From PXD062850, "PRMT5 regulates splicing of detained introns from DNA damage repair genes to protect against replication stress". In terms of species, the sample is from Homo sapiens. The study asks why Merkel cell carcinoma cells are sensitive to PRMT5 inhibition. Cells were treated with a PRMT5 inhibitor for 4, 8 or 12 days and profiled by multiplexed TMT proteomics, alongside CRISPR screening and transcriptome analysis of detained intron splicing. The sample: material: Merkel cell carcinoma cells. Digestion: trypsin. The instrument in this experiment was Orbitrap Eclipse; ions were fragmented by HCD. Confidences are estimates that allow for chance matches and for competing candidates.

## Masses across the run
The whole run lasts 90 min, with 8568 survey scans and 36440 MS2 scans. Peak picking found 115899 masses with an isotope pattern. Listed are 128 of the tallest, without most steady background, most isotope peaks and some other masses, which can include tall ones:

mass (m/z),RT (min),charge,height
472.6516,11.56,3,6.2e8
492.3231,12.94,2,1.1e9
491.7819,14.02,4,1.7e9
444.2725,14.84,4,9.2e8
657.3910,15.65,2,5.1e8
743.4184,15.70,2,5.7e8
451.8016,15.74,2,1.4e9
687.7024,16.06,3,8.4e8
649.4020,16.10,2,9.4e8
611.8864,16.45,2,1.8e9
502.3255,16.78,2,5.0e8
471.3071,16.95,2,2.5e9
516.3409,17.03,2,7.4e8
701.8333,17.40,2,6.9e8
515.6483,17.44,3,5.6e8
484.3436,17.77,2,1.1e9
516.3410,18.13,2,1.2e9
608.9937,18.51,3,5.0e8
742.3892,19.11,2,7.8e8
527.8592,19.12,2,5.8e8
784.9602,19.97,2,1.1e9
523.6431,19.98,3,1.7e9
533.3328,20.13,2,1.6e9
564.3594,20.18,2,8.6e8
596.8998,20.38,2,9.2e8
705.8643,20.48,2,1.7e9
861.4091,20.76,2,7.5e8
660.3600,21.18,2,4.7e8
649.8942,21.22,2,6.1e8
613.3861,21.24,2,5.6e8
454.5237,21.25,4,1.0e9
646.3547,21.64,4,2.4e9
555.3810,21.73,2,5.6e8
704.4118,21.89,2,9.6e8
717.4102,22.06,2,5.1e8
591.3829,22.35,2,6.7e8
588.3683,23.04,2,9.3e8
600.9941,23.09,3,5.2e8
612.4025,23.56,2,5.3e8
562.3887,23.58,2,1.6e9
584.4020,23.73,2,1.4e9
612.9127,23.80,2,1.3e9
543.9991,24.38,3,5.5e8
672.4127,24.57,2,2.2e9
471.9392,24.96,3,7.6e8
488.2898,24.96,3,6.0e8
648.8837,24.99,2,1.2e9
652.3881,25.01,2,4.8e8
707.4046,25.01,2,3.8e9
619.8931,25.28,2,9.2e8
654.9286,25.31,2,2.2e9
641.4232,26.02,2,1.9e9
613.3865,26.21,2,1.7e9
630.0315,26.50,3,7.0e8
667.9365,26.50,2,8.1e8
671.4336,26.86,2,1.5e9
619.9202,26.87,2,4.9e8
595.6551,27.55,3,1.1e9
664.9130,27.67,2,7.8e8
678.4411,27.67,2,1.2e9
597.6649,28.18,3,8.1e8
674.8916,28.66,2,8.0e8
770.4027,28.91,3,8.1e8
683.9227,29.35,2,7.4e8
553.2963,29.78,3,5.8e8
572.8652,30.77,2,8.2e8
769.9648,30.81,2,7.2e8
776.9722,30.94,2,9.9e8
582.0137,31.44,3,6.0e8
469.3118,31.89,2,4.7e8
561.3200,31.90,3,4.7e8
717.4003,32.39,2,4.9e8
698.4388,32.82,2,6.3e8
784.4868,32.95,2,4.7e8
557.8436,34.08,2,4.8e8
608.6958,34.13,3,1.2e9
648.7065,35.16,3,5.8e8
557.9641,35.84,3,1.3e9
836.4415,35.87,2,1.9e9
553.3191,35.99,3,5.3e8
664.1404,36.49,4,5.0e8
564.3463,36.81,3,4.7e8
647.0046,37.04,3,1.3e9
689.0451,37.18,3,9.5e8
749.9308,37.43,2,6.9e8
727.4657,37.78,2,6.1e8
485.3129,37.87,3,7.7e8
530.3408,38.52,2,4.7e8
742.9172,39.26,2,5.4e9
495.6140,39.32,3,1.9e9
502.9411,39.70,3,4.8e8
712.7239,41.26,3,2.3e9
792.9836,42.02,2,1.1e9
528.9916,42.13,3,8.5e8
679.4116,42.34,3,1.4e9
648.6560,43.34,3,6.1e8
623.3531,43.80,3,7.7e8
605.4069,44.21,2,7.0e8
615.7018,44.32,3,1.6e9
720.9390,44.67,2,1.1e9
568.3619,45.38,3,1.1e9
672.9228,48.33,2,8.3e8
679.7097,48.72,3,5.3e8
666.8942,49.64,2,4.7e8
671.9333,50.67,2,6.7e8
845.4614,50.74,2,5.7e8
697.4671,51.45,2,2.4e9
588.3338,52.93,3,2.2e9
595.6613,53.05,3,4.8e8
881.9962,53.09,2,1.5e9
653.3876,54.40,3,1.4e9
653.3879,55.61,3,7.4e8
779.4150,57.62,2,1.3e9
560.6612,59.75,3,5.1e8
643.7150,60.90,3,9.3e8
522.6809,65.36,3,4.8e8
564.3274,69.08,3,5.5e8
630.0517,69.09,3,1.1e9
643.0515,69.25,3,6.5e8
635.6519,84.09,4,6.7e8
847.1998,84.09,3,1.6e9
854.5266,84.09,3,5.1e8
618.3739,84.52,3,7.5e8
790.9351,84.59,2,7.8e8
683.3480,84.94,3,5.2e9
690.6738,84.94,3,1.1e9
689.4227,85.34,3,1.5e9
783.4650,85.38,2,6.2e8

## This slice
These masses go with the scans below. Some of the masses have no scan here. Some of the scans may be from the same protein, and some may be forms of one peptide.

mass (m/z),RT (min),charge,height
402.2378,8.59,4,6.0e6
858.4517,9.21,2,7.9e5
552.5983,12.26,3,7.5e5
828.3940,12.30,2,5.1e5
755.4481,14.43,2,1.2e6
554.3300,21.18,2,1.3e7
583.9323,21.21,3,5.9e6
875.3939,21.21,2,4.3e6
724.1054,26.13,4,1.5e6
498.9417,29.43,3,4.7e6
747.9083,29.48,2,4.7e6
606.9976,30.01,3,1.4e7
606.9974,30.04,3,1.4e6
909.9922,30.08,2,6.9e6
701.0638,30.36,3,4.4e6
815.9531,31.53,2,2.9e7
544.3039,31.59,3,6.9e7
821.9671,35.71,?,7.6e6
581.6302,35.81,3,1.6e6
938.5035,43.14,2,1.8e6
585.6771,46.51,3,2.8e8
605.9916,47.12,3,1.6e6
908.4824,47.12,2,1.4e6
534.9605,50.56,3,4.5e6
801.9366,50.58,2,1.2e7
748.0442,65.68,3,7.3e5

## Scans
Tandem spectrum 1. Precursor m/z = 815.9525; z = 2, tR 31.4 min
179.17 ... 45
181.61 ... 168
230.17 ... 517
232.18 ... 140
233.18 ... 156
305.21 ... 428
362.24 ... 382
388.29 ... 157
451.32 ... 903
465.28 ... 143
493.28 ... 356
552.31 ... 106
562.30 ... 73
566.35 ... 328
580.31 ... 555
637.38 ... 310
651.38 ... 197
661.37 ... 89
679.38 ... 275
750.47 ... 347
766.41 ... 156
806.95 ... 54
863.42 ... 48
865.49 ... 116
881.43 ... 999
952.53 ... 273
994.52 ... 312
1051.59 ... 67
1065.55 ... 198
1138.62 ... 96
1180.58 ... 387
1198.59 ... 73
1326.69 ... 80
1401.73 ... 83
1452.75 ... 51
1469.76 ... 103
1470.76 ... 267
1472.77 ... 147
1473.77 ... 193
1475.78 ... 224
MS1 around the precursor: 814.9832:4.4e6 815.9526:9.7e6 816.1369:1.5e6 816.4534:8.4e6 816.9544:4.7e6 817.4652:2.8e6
Fragment ions: b6 (881.43), y1 (451.32), b3 (580.31), intact tag (305.21), b9 (1180.58), b1 (362.24), b2 (493.28), y4 (750.47), y2 (566.35), b7 (994.52), y3 (637.38), b4 (679.38), y6 (952.53), b8 (1065.55), a4 (651.38), b5 (766.41), a2 (465.28), y5 (865.49), a3 (552.31), y8 (1138.62), b4-H2O (661.37), b3-H2O (562.30), y7 (1051.59), precursor-H2O 2+ (806.95), b6-H2O (863.42)
Interpretation: (+304.21)-GMSVSDLADK(+304.21)
Posterior probability: 0.99
Protein: MICOS complex subunit MIC60 (IMMT, Q16891)

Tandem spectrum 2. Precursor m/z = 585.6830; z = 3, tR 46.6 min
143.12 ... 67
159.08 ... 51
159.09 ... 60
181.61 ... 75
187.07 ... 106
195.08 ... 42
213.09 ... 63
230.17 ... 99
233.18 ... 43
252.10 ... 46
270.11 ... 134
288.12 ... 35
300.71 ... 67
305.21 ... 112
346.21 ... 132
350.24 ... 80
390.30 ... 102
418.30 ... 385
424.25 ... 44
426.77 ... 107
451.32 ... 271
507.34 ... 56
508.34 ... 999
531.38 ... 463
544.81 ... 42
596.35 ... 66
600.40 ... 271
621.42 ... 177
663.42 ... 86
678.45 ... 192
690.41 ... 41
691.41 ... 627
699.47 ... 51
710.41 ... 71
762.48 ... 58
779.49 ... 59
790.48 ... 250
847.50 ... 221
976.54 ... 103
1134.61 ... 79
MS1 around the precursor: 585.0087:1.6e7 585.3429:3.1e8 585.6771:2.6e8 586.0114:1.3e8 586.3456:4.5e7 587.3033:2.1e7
Fragment ions: y2 (508.34), b3 (691.41), b2 (531.38), b1 (418.30), y1 (451.32), b4 (790.48), b5 (847.50), y4 (678.45), y3 (621.42), int GET-H2O (270.11), intact tag (305.21), int GE (187.07), b6 (976.54), a1 (390.30), a3 (663.42), b8 (1134.61), y5 (779.49), a4 (762.48), int TG (159.08), int GET (288.12)
Interpretation: (+304.21)-ILC(+57.02)VGETGLGK(+304.21)
Posterior probability: 0.50
Lower-ranked matches: (+304.21)-ILC(+57.02)VGETGIGK(+304.21) (0.50)
Leucine and isoleucine cannot be told apart here.
Protein: Septin-6 (SEPTIN6, Q14141) (or a close relative)

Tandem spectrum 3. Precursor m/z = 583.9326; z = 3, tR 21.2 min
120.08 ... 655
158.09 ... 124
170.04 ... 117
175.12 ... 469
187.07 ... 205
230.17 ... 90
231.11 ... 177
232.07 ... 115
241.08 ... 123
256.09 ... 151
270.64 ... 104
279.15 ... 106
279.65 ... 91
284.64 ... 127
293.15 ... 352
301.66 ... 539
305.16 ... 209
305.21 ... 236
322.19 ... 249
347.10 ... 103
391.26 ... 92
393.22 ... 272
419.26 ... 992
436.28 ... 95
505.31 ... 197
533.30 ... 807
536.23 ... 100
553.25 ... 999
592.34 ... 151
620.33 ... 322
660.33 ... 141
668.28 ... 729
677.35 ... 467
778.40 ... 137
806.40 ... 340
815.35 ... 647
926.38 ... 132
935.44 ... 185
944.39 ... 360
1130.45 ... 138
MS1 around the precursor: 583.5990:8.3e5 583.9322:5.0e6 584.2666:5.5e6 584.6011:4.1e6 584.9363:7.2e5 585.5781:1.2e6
Fragment ions: y4 (553.25), b1 (419.26), b2 (533.30), y5 (668.28), immonium F (120.08), y6 (815.35), y1 (175.12), b4 (677.35), y7 (944.39), b5 (806.40), b3 (620.33), y3 (393.22), y2 (322.19), intact tag (305.21), y2-NH3 (305.16), int GE (187.07), a2 (505.31), b6 (935.44), a3 (592.34), b4-NH3 (660.33), y9 (1130.45), a5 (778.40), y7-H2O (926.38), y1-NH3 (158.09), int C(+57.02)A (232.07), int DC(+57.02)A (347.10), y4-NH3 (536.23), a1 (391.26)
Interpretation: (+304.21)-NNSGEEFDC(+57.02)AFR
Posterior probability: 0.99
Protein: RNA cytosine C(5)-methyltransferase NSUN2 (NSUN2, Q08J23)

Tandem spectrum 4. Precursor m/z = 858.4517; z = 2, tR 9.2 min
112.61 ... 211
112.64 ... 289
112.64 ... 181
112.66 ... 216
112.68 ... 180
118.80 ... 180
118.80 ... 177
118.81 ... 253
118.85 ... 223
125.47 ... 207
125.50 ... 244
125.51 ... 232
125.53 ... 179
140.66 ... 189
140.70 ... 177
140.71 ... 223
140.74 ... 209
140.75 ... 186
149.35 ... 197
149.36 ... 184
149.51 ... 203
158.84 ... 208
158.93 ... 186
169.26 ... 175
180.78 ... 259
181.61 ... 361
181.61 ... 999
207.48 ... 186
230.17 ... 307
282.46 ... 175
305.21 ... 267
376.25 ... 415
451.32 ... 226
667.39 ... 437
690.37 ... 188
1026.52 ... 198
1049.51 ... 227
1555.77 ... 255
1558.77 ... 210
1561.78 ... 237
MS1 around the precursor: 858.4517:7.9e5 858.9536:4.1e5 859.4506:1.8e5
Fragment ions: y3 (667.39), b1 (376.25), intact tag (305.21), b7 (1049.51), y1 (451.32), y6 (1026.52), b4 (690.37)
Interpretation: (+304.21)-AQGETEESEK(+304.21)
Posterior probability: 0.90
Protein: Mediator of RNA polymerase II transcription subunit 1 (MED1, Q15648)

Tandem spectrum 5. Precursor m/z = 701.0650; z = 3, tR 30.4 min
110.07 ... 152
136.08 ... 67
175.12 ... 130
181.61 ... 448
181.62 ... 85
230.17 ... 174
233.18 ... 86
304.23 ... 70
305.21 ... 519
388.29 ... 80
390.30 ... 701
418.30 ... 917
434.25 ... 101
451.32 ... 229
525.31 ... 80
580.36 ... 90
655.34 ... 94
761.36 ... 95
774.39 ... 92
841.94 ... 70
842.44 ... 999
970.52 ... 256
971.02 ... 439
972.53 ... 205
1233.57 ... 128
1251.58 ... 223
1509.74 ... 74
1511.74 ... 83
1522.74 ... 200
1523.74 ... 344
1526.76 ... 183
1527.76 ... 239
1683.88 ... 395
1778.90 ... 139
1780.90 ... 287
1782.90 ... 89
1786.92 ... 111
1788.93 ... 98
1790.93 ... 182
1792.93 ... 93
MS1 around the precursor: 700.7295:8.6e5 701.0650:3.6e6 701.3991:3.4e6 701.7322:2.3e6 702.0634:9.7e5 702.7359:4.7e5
Fragment ions: none made
Interpretation: no reliable match

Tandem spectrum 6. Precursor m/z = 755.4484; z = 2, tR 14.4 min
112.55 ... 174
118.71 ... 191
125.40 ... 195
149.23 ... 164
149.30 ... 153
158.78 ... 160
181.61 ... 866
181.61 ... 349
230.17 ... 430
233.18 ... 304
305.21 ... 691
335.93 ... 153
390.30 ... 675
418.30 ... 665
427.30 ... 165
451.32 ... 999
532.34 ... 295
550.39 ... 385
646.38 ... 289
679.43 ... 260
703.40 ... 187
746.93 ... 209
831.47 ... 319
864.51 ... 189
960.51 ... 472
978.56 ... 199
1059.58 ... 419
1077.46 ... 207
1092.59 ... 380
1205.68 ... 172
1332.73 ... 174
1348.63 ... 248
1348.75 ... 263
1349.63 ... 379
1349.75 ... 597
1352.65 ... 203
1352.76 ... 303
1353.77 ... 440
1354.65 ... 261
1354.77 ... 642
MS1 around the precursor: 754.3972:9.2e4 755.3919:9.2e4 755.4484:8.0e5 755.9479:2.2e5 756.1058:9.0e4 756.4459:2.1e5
Fragment ions: y1 (451.32), intact tag (305.21), a1 (390.30), b1 (418.30), b6 (960.51), b7 (1059.58), y2 (550.39), y7 (1092.59), b5 (831.47), b2 (532.34), b3 (646.38), y3 (679.43), precursor-NH3 2+ (746.93), y6 (978.56), y5 (864.51), b4 (703.40)
Interpretation: (+304.21)-INNGQEVK(+304.21)
Posterior probability: 0.99
Protein: tRNA (guanine(6)-N(2))-methyltransferase THUMP3 (THUMPD3, Q9BV44)

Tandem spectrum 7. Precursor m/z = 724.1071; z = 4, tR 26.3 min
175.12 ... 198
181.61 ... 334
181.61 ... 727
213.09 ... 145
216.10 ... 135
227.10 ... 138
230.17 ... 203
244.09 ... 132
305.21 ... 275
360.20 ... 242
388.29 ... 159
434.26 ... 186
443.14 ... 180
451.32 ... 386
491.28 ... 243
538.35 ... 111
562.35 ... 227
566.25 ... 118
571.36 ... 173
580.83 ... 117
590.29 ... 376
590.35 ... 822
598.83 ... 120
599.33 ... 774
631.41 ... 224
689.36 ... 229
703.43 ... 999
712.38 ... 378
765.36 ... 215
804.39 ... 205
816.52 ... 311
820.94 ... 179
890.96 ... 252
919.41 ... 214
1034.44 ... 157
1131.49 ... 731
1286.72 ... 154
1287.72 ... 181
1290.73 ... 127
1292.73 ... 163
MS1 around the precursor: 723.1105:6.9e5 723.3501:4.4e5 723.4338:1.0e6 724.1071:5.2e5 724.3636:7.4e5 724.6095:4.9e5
Fragment ions: b4 (703.43), b3 (590.35), y10 (1131.49), y5 (590.29), b5 (816.52), intact tag (305.21), b2 (491.28), y3 (360.20), y6 (689.36), a3 (562.35), y8 (919.41), y7 (804.39), y1 (175.12), b1 (434.26), int PDN(+0.98)D (443.14), y9 (1034.44), int PD (213.09), int TN (216.10), int NE (244.09), y10 2+ (566.25)
Interpretation: (+304.21)-EGVILTNESAASTGQPDN(+0.98)DVTEGQR
Posterior probability: 0.99
Protein: RNA cytosine C(5)-methyltransferase NSUN2 (NSUN2, Q08J23)

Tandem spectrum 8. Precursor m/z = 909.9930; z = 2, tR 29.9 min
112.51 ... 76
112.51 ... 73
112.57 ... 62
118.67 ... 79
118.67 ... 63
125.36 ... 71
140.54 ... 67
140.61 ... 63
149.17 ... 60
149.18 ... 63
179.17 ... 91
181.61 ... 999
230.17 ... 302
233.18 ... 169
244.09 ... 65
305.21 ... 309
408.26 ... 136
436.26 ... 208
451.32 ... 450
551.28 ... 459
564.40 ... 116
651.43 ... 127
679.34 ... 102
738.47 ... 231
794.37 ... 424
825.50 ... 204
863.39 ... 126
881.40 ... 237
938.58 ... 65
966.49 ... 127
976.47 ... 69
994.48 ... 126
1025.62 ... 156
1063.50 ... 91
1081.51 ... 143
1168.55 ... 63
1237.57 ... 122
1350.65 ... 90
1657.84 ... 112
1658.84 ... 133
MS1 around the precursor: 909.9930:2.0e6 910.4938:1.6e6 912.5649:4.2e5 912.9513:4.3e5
Fragment ions: b2 (551.28), y1 (451.32), b4 (794.37), intact tag (305.21), b5 (881.40), y4 (738.47), b1 (436.26), y5 (825.50), y7 (1025.62), b7 (1081.51), a1 (408.26), a6 (966.49), y3 (651.43), b5-H2O (863.39), b6 (994.48), b9-H2O (1237.57), y2 (564.40), b3 (679.34), b7-H2O (1063.50), b10-H2O (1350.65), b6-H2O (976.47), y6 (938.58), int DQ (244.09), b8 (1168.55)
Interpretation: (+304.21)-MDQDSLSSSLK(+304.21)
Posterior probability: 0.99
Protein: Squalene synthase (FDFT1, P37268)

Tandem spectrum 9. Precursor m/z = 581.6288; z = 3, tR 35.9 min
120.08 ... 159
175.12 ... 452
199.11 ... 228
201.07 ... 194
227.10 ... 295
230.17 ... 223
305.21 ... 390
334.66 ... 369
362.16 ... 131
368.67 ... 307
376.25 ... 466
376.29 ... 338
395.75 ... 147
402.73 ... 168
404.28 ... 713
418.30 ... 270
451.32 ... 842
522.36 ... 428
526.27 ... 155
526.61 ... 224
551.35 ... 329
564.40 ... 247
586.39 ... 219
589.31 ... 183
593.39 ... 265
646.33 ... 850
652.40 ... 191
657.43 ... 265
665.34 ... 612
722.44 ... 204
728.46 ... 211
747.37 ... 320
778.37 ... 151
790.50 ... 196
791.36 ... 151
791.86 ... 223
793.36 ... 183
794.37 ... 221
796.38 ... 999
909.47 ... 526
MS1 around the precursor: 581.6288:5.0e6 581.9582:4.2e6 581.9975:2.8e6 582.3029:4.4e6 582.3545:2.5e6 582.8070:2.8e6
Fragment ions: none made
Interpretation: unassigned
Several fragments fit a peptide of similar m/z: (+304.21)-DGSTMLIEAAK(+304.21) [z=3] - y1 (451.32), y2 (522.36), y3 (593.39), b4 (665.34), y4 (722.44), b5 (796.38), b6 (909.47)

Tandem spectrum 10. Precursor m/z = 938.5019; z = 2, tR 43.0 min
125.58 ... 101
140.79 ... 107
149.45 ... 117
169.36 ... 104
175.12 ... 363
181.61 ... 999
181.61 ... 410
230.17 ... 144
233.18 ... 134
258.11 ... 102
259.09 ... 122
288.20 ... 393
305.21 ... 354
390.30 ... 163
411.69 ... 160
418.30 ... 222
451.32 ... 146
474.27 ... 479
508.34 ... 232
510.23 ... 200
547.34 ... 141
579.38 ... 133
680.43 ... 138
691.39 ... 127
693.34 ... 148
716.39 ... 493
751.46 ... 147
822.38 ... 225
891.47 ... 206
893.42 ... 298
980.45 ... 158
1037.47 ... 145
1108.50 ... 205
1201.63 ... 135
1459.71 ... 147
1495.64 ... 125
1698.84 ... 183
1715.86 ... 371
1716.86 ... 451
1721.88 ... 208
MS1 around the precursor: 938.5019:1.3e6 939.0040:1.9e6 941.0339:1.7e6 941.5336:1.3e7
Fragment ions: y6 (716.39), y4 (474.27), y2 (288.20), y1 (175.12), intact tag (305.21), b1 (418.30), a1 (390.30), b2 (547.34)
Interpretation: (+304.21)-LEEQQLDIEGELR
Posterior probability: 0.99
Protein: MICAL-like protein 2 (MICALL2, Q8IY33)

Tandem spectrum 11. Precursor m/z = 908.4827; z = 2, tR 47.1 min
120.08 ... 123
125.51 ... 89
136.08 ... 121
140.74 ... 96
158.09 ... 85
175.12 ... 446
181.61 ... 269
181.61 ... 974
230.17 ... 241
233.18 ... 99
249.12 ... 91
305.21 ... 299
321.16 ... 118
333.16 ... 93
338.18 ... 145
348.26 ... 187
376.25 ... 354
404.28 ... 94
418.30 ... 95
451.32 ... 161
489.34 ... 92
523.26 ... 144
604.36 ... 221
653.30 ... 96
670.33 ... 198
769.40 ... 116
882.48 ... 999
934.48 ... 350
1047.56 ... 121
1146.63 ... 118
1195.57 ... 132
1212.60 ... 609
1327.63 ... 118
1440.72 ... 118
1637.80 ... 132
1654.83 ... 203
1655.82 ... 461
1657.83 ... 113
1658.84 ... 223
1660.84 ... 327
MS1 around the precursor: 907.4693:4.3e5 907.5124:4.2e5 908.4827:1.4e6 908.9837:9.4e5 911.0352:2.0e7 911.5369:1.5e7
Fragment ions: y7 (882.48), y10 (1212.60), y1 (175.12), b1 (376.25), b6 (934.48), intact tag (305.21), b3 (604.36), y5 (670.33), a1 (348.26), y2 (338.18), y4 (523.26), y10-NH3 (1195.57), immonium F (120.08), immonium Y (136.08), b7 (1047.56), b8 (1146.63), y11 (1327.63), y2-NH3 (321.16), y12 (1440.72), y6 (769.40), y5-NH3 (653.30), int FGQ (333.16), b2 (489.34), y1-NH3 (158.09)
Interpretation: (+304.21)-ALDNTDLVFGQYR
Posterior probability: 0.99
Protein: 2-oxoisovalerate dehydrogenase subunit alpha, mitochondrial (BCKDHA, P12694)

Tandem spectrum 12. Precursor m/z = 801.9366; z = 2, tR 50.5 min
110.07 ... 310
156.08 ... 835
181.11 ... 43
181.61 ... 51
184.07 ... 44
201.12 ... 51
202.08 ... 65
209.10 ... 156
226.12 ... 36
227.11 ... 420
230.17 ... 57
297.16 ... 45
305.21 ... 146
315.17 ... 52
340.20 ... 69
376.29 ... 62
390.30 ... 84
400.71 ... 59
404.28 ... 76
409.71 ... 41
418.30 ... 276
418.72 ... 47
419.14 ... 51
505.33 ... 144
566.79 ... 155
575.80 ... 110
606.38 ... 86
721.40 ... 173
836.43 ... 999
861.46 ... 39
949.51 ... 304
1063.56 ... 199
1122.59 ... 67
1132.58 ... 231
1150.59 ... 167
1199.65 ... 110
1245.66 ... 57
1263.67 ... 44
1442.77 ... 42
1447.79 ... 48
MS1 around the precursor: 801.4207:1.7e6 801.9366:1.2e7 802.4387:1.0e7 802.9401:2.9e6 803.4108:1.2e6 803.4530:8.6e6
Fragment ions: b5 (836.43), y1 (156.08), y2 (227.11), immonium H (110.07), b6 (949.51), b1 (418.30), b8-H2O (1132.58), b7 (1063.56), b4 (721.40), b8 (1150.59), y2-H2O (209.10), intact tag (305.21), b2 (505.33), b3 (606.38), a1 (390.30), y3 (340.20), a8 (1122.59), int NS (202.08), b9-H2O (1245.66), int LNS (315.17), int STDD (419.14), int SL (201.12), b11 (1447.79), int LNS-H2O (297.16), b9 (1263.67), int NS-H2O (184.07)
Interpretation: (+304.21)-LSTDDLNSLIAH
Posterior probability: 0.99
Protein: MICOS complex subunit MIC60 (IMMT, Q16891)

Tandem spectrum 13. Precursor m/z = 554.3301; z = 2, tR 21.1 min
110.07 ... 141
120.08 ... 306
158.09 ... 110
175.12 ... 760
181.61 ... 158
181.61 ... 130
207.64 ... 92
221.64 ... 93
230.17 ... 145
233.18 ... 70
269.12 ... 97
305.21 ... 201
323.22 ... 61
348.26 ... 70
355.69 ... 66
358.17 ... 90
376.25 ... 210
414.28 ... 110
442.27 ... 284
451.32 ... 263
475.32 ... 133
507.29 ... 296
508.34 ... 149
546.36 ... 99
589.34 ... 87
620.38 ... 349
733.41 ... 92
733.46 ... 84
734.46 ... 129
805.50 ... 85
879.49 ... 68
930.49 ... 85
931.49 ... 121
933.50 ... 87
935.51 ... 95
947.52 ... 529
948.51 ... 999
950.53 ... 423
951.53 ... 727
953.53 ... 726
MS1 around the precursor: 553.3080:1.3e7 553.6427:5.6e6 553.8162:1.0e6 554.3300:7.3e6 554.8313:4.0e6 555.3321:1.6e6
Fragment ions: y1 (175.12), b3 (620.38), b2 (507.29), b1 (376.25), intact tag (305.21), y1-NH3 (158.09), y3-NH3 (358.17), b4 (733.46), a1 (348.26)
Interpretation: (+304.21)-AMIIAER
Posterior probability: 0.98
Protein: Small ribosomal subunit protein mS34 (MRPS34, P82930)

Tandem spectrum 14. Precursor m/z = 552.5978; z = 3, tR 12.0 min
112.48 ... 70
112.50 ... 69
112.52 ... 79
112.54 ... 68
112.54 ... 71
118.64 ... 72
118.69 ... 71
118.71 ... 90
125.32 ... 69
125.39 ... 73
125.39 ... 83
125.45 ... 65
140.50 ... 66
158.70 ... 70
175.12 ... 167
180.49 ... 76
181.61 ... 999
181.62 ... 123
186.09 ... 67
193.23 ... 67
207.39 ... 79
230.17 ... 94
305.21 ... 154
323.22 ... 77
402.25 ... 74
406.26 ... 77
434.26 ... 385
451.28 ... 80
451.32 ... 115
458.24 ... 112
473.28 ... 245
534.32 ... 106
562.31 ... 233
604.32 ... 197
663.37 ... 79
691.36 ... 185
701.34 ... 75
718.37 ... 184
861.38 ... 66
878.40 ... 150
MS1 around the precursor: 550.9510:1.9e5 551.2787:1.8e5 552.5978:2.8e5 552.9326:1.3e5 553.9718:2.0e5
Fragment ions: b1 (434.26), y4 (473.28), b2 (562.31), y5 (604.32), b3 (691.36), y6 (718.37), y1 (175.12), intact tag (305.21), y7 (878.40), a2 (534.32), a3 (663.37), a1 (406.26), y6-NH3 (701.34), y3 (402.25), int AN (186.09), y7-NH3 (861.38)
Interpretation: (+304.21)-EQESC(+57.02)NMANIR
Posterior probability: 0.99
Protein: U3 small nucleolar RNA-associated protein 6 homolog (UTP6, Q9NYH9)

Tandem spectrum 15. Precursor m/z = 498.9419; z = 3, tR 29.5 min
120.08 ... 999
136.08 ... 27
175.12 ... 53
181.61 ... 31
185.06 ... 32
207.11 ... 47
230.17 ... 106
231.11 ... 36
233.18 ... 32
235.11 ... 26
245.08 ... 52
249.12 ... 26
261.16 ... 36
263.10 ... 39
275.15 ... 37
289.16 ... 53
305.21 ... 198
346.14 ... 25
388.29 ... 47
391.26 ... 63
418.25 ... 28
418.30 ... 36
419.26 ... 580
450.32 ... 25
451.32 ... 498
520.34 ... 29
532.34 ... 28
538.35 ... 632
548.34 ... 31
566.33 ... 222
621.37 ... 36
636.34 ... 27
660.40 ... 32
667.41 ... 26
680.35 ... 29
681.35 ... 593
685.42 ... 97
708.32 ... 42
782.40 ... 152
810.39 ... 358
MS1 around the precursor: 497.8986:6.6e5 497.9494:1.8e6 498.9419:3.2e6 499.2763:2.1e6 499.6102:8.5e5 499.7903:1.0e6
Fragment ions: immonium F (120.08), y2 (538.35), b3 (681.35), b1 (419.26), y1 (451.32), b4 (810.39), b2 (566.33), intact tag (305.21), a4 (782.40), y3 (685.42), a1 (391.26), int DE (245.08), int FS-CO (207.11), int FD (263.10), y2-H2O (520.34), int FS (235.11), y3-H2O (667.41)
Interpretation: (+304.21)-NFDEFSK(+304.21)
Posterior probability: 0.99
Protein: Mediator of RNA polymerase II transcription subunit 1 (MED1, Q15648)

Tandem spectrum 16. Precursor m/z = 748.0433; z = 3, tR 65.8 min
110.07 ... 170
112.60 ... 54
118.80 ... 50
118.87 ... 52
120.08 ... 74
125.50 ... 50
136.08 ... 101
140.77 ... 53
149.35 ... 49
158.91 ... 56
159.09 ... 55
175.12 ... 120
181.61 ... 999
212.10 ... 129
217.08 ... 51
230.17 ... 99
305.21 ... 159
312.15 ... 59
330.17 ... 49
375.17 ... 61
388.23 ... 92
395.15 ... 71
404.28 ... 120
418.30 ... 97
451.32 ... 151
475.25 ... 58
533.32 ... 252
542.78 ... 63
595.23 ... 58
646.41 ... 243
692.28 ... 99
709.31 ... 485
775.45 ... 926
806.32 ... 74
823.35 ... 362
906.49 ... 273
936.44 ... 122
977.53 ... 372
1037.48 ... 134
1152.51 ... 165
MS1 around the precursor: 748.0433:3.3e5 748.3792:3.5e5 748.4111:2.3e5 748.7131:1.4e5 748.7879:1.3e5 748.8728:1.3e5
Fragment ions: b4 (775.45), y5 (709.31), b6 (977.53), y6 (823.35), b5 (906.49), b2 (533.32), b3 (646.41), y9 (1152.51), intact tag (305.21), y8 (1037.48), int NP (212.10), y7 (936.44), y1 (175.12), b1 (404.28), immonium Y (136.08), y5-NH3 (692.28), y6-NH3 (806.32), int PNY (375.17), int IDT-H2O (312.15), y4-NH3 (595.23), int DT (217.08), int IDT (330.17)
Interpretation: (+304.21)-VELEMAIDTLNPNYC(+57.02)R
Posterior probability: 0.99
Protein: DNA-directed RNA polymerase III subunit RPC5 (POLR3E, Q9NVU0)

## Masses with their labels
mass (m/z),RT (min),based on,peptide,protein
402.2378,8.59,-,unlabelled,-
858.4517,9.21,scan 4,(+304.21)-AQGETEESEK(+304.21),MED1
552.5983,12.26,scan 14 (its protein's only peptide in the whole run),(+304.21)-EQESC(+57.02)NMANIR,UTP6 (rests on one peptide)
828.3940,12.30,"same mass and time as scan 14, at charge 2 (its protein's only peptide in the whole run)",(+304.21)-EQESC(+57.02)NMANIR,UTP6 (rests on one peptide)
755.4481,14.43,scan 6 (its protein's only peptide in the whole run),(+304.21)-INNGQEVK(+304.21),THUMPD3 (rests on one peptide)
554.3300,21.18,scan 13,(+304.21)-AMIIAER,MRPS34
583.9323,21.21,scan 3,(+304.21)-NNSGEEFDC(+57.02)AFR,NSUN2
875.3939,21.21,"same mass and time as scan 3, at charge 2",(+304.21)-NNSGEEFDC(+57.02)AFR,NSUN2
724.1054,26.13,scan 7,(+304.21)-EGVILTNESAASTGQPDN(+0.98)DVTEGQR,NSUN2
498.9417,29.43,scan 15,(+304.21)-NFDEFSK(+304.21),MED1
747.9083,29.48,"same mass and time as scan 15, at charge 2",(+304.21)-NFDEFSK(+304.21),MED1
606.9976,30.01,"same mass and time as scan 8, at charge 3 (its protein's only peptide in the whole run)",(+304.21)-MDQDSLSSSLK(+304.21),FDFT1 (rests on one peptide)
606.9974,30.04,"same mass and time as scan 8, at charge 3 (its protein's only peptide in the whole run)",(+304.21)-MDQDSLSSSLK(+304.21),FDFT1 (rests on one peptide)
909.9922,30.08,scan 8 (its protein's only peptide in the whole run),(+304.21)-MDQDSLSSSLK(+304.21),FDFT1 (rests on one peptide)
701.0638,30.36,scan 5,unlabelled,-
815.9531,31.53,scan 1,(+304.21)-GMSVSDLADK(+304.21),IMMT
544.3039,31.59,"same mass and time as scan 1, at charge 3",(+304.21)-GMSVSDLADK(+304.21),IMMT
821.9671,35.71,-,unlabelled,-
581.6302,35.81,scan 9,unlabelled,-
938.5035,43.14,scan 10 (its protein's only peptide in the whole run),(+304.21)-LEEQQLDIEGELR,MICALL2 (rests on one peptide)
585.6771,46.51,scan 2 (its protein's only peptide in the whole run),(+304.21)-ILC(+57.02)VGETGLGK(+304.21) (I or L uncertain),SEPTIN6 (or a close relative) (rests on one peptide)
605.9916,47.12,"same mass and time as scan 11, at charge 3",(+304.21)-ALDNTDLVFGQYR,BCKDHA
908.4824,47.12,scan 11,(+304.21)-ALDNTDLVFGQYR,BCKDHA
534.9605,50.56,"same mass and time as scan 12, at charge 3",(+304.21)-LSTDDLNSLIAH,IMMT
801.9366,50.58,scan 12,(+304.21)-LSTDDLNSLIAH,IMMT
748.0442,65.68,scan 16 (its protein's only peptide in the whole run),(+304.21)-VELEMAIDTLNPNYC(+57.02)R,POLR3E (rests on one peptide)

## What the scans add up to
- Scans 1 and 12: 2 peptides of MICOS complex subunit MIC60 (IMMT, Q16891). These scans cover residues 386-407 of its 758 residues.
- Scans 3 and 7: 2 peptides of RNA cytosine C(5)-methyltransferase NSUN2 (NSUN2, Q08J23). These scans cover residues 591-602 and 713-737 of its 767 residues.
- Scans 4 and 15: 2 peptides of Mediator of RNA polymerase II transcription subunit 1 (MED1, Q15648). These scans cover residues 3-12 and 146-152 of its 1581 residues.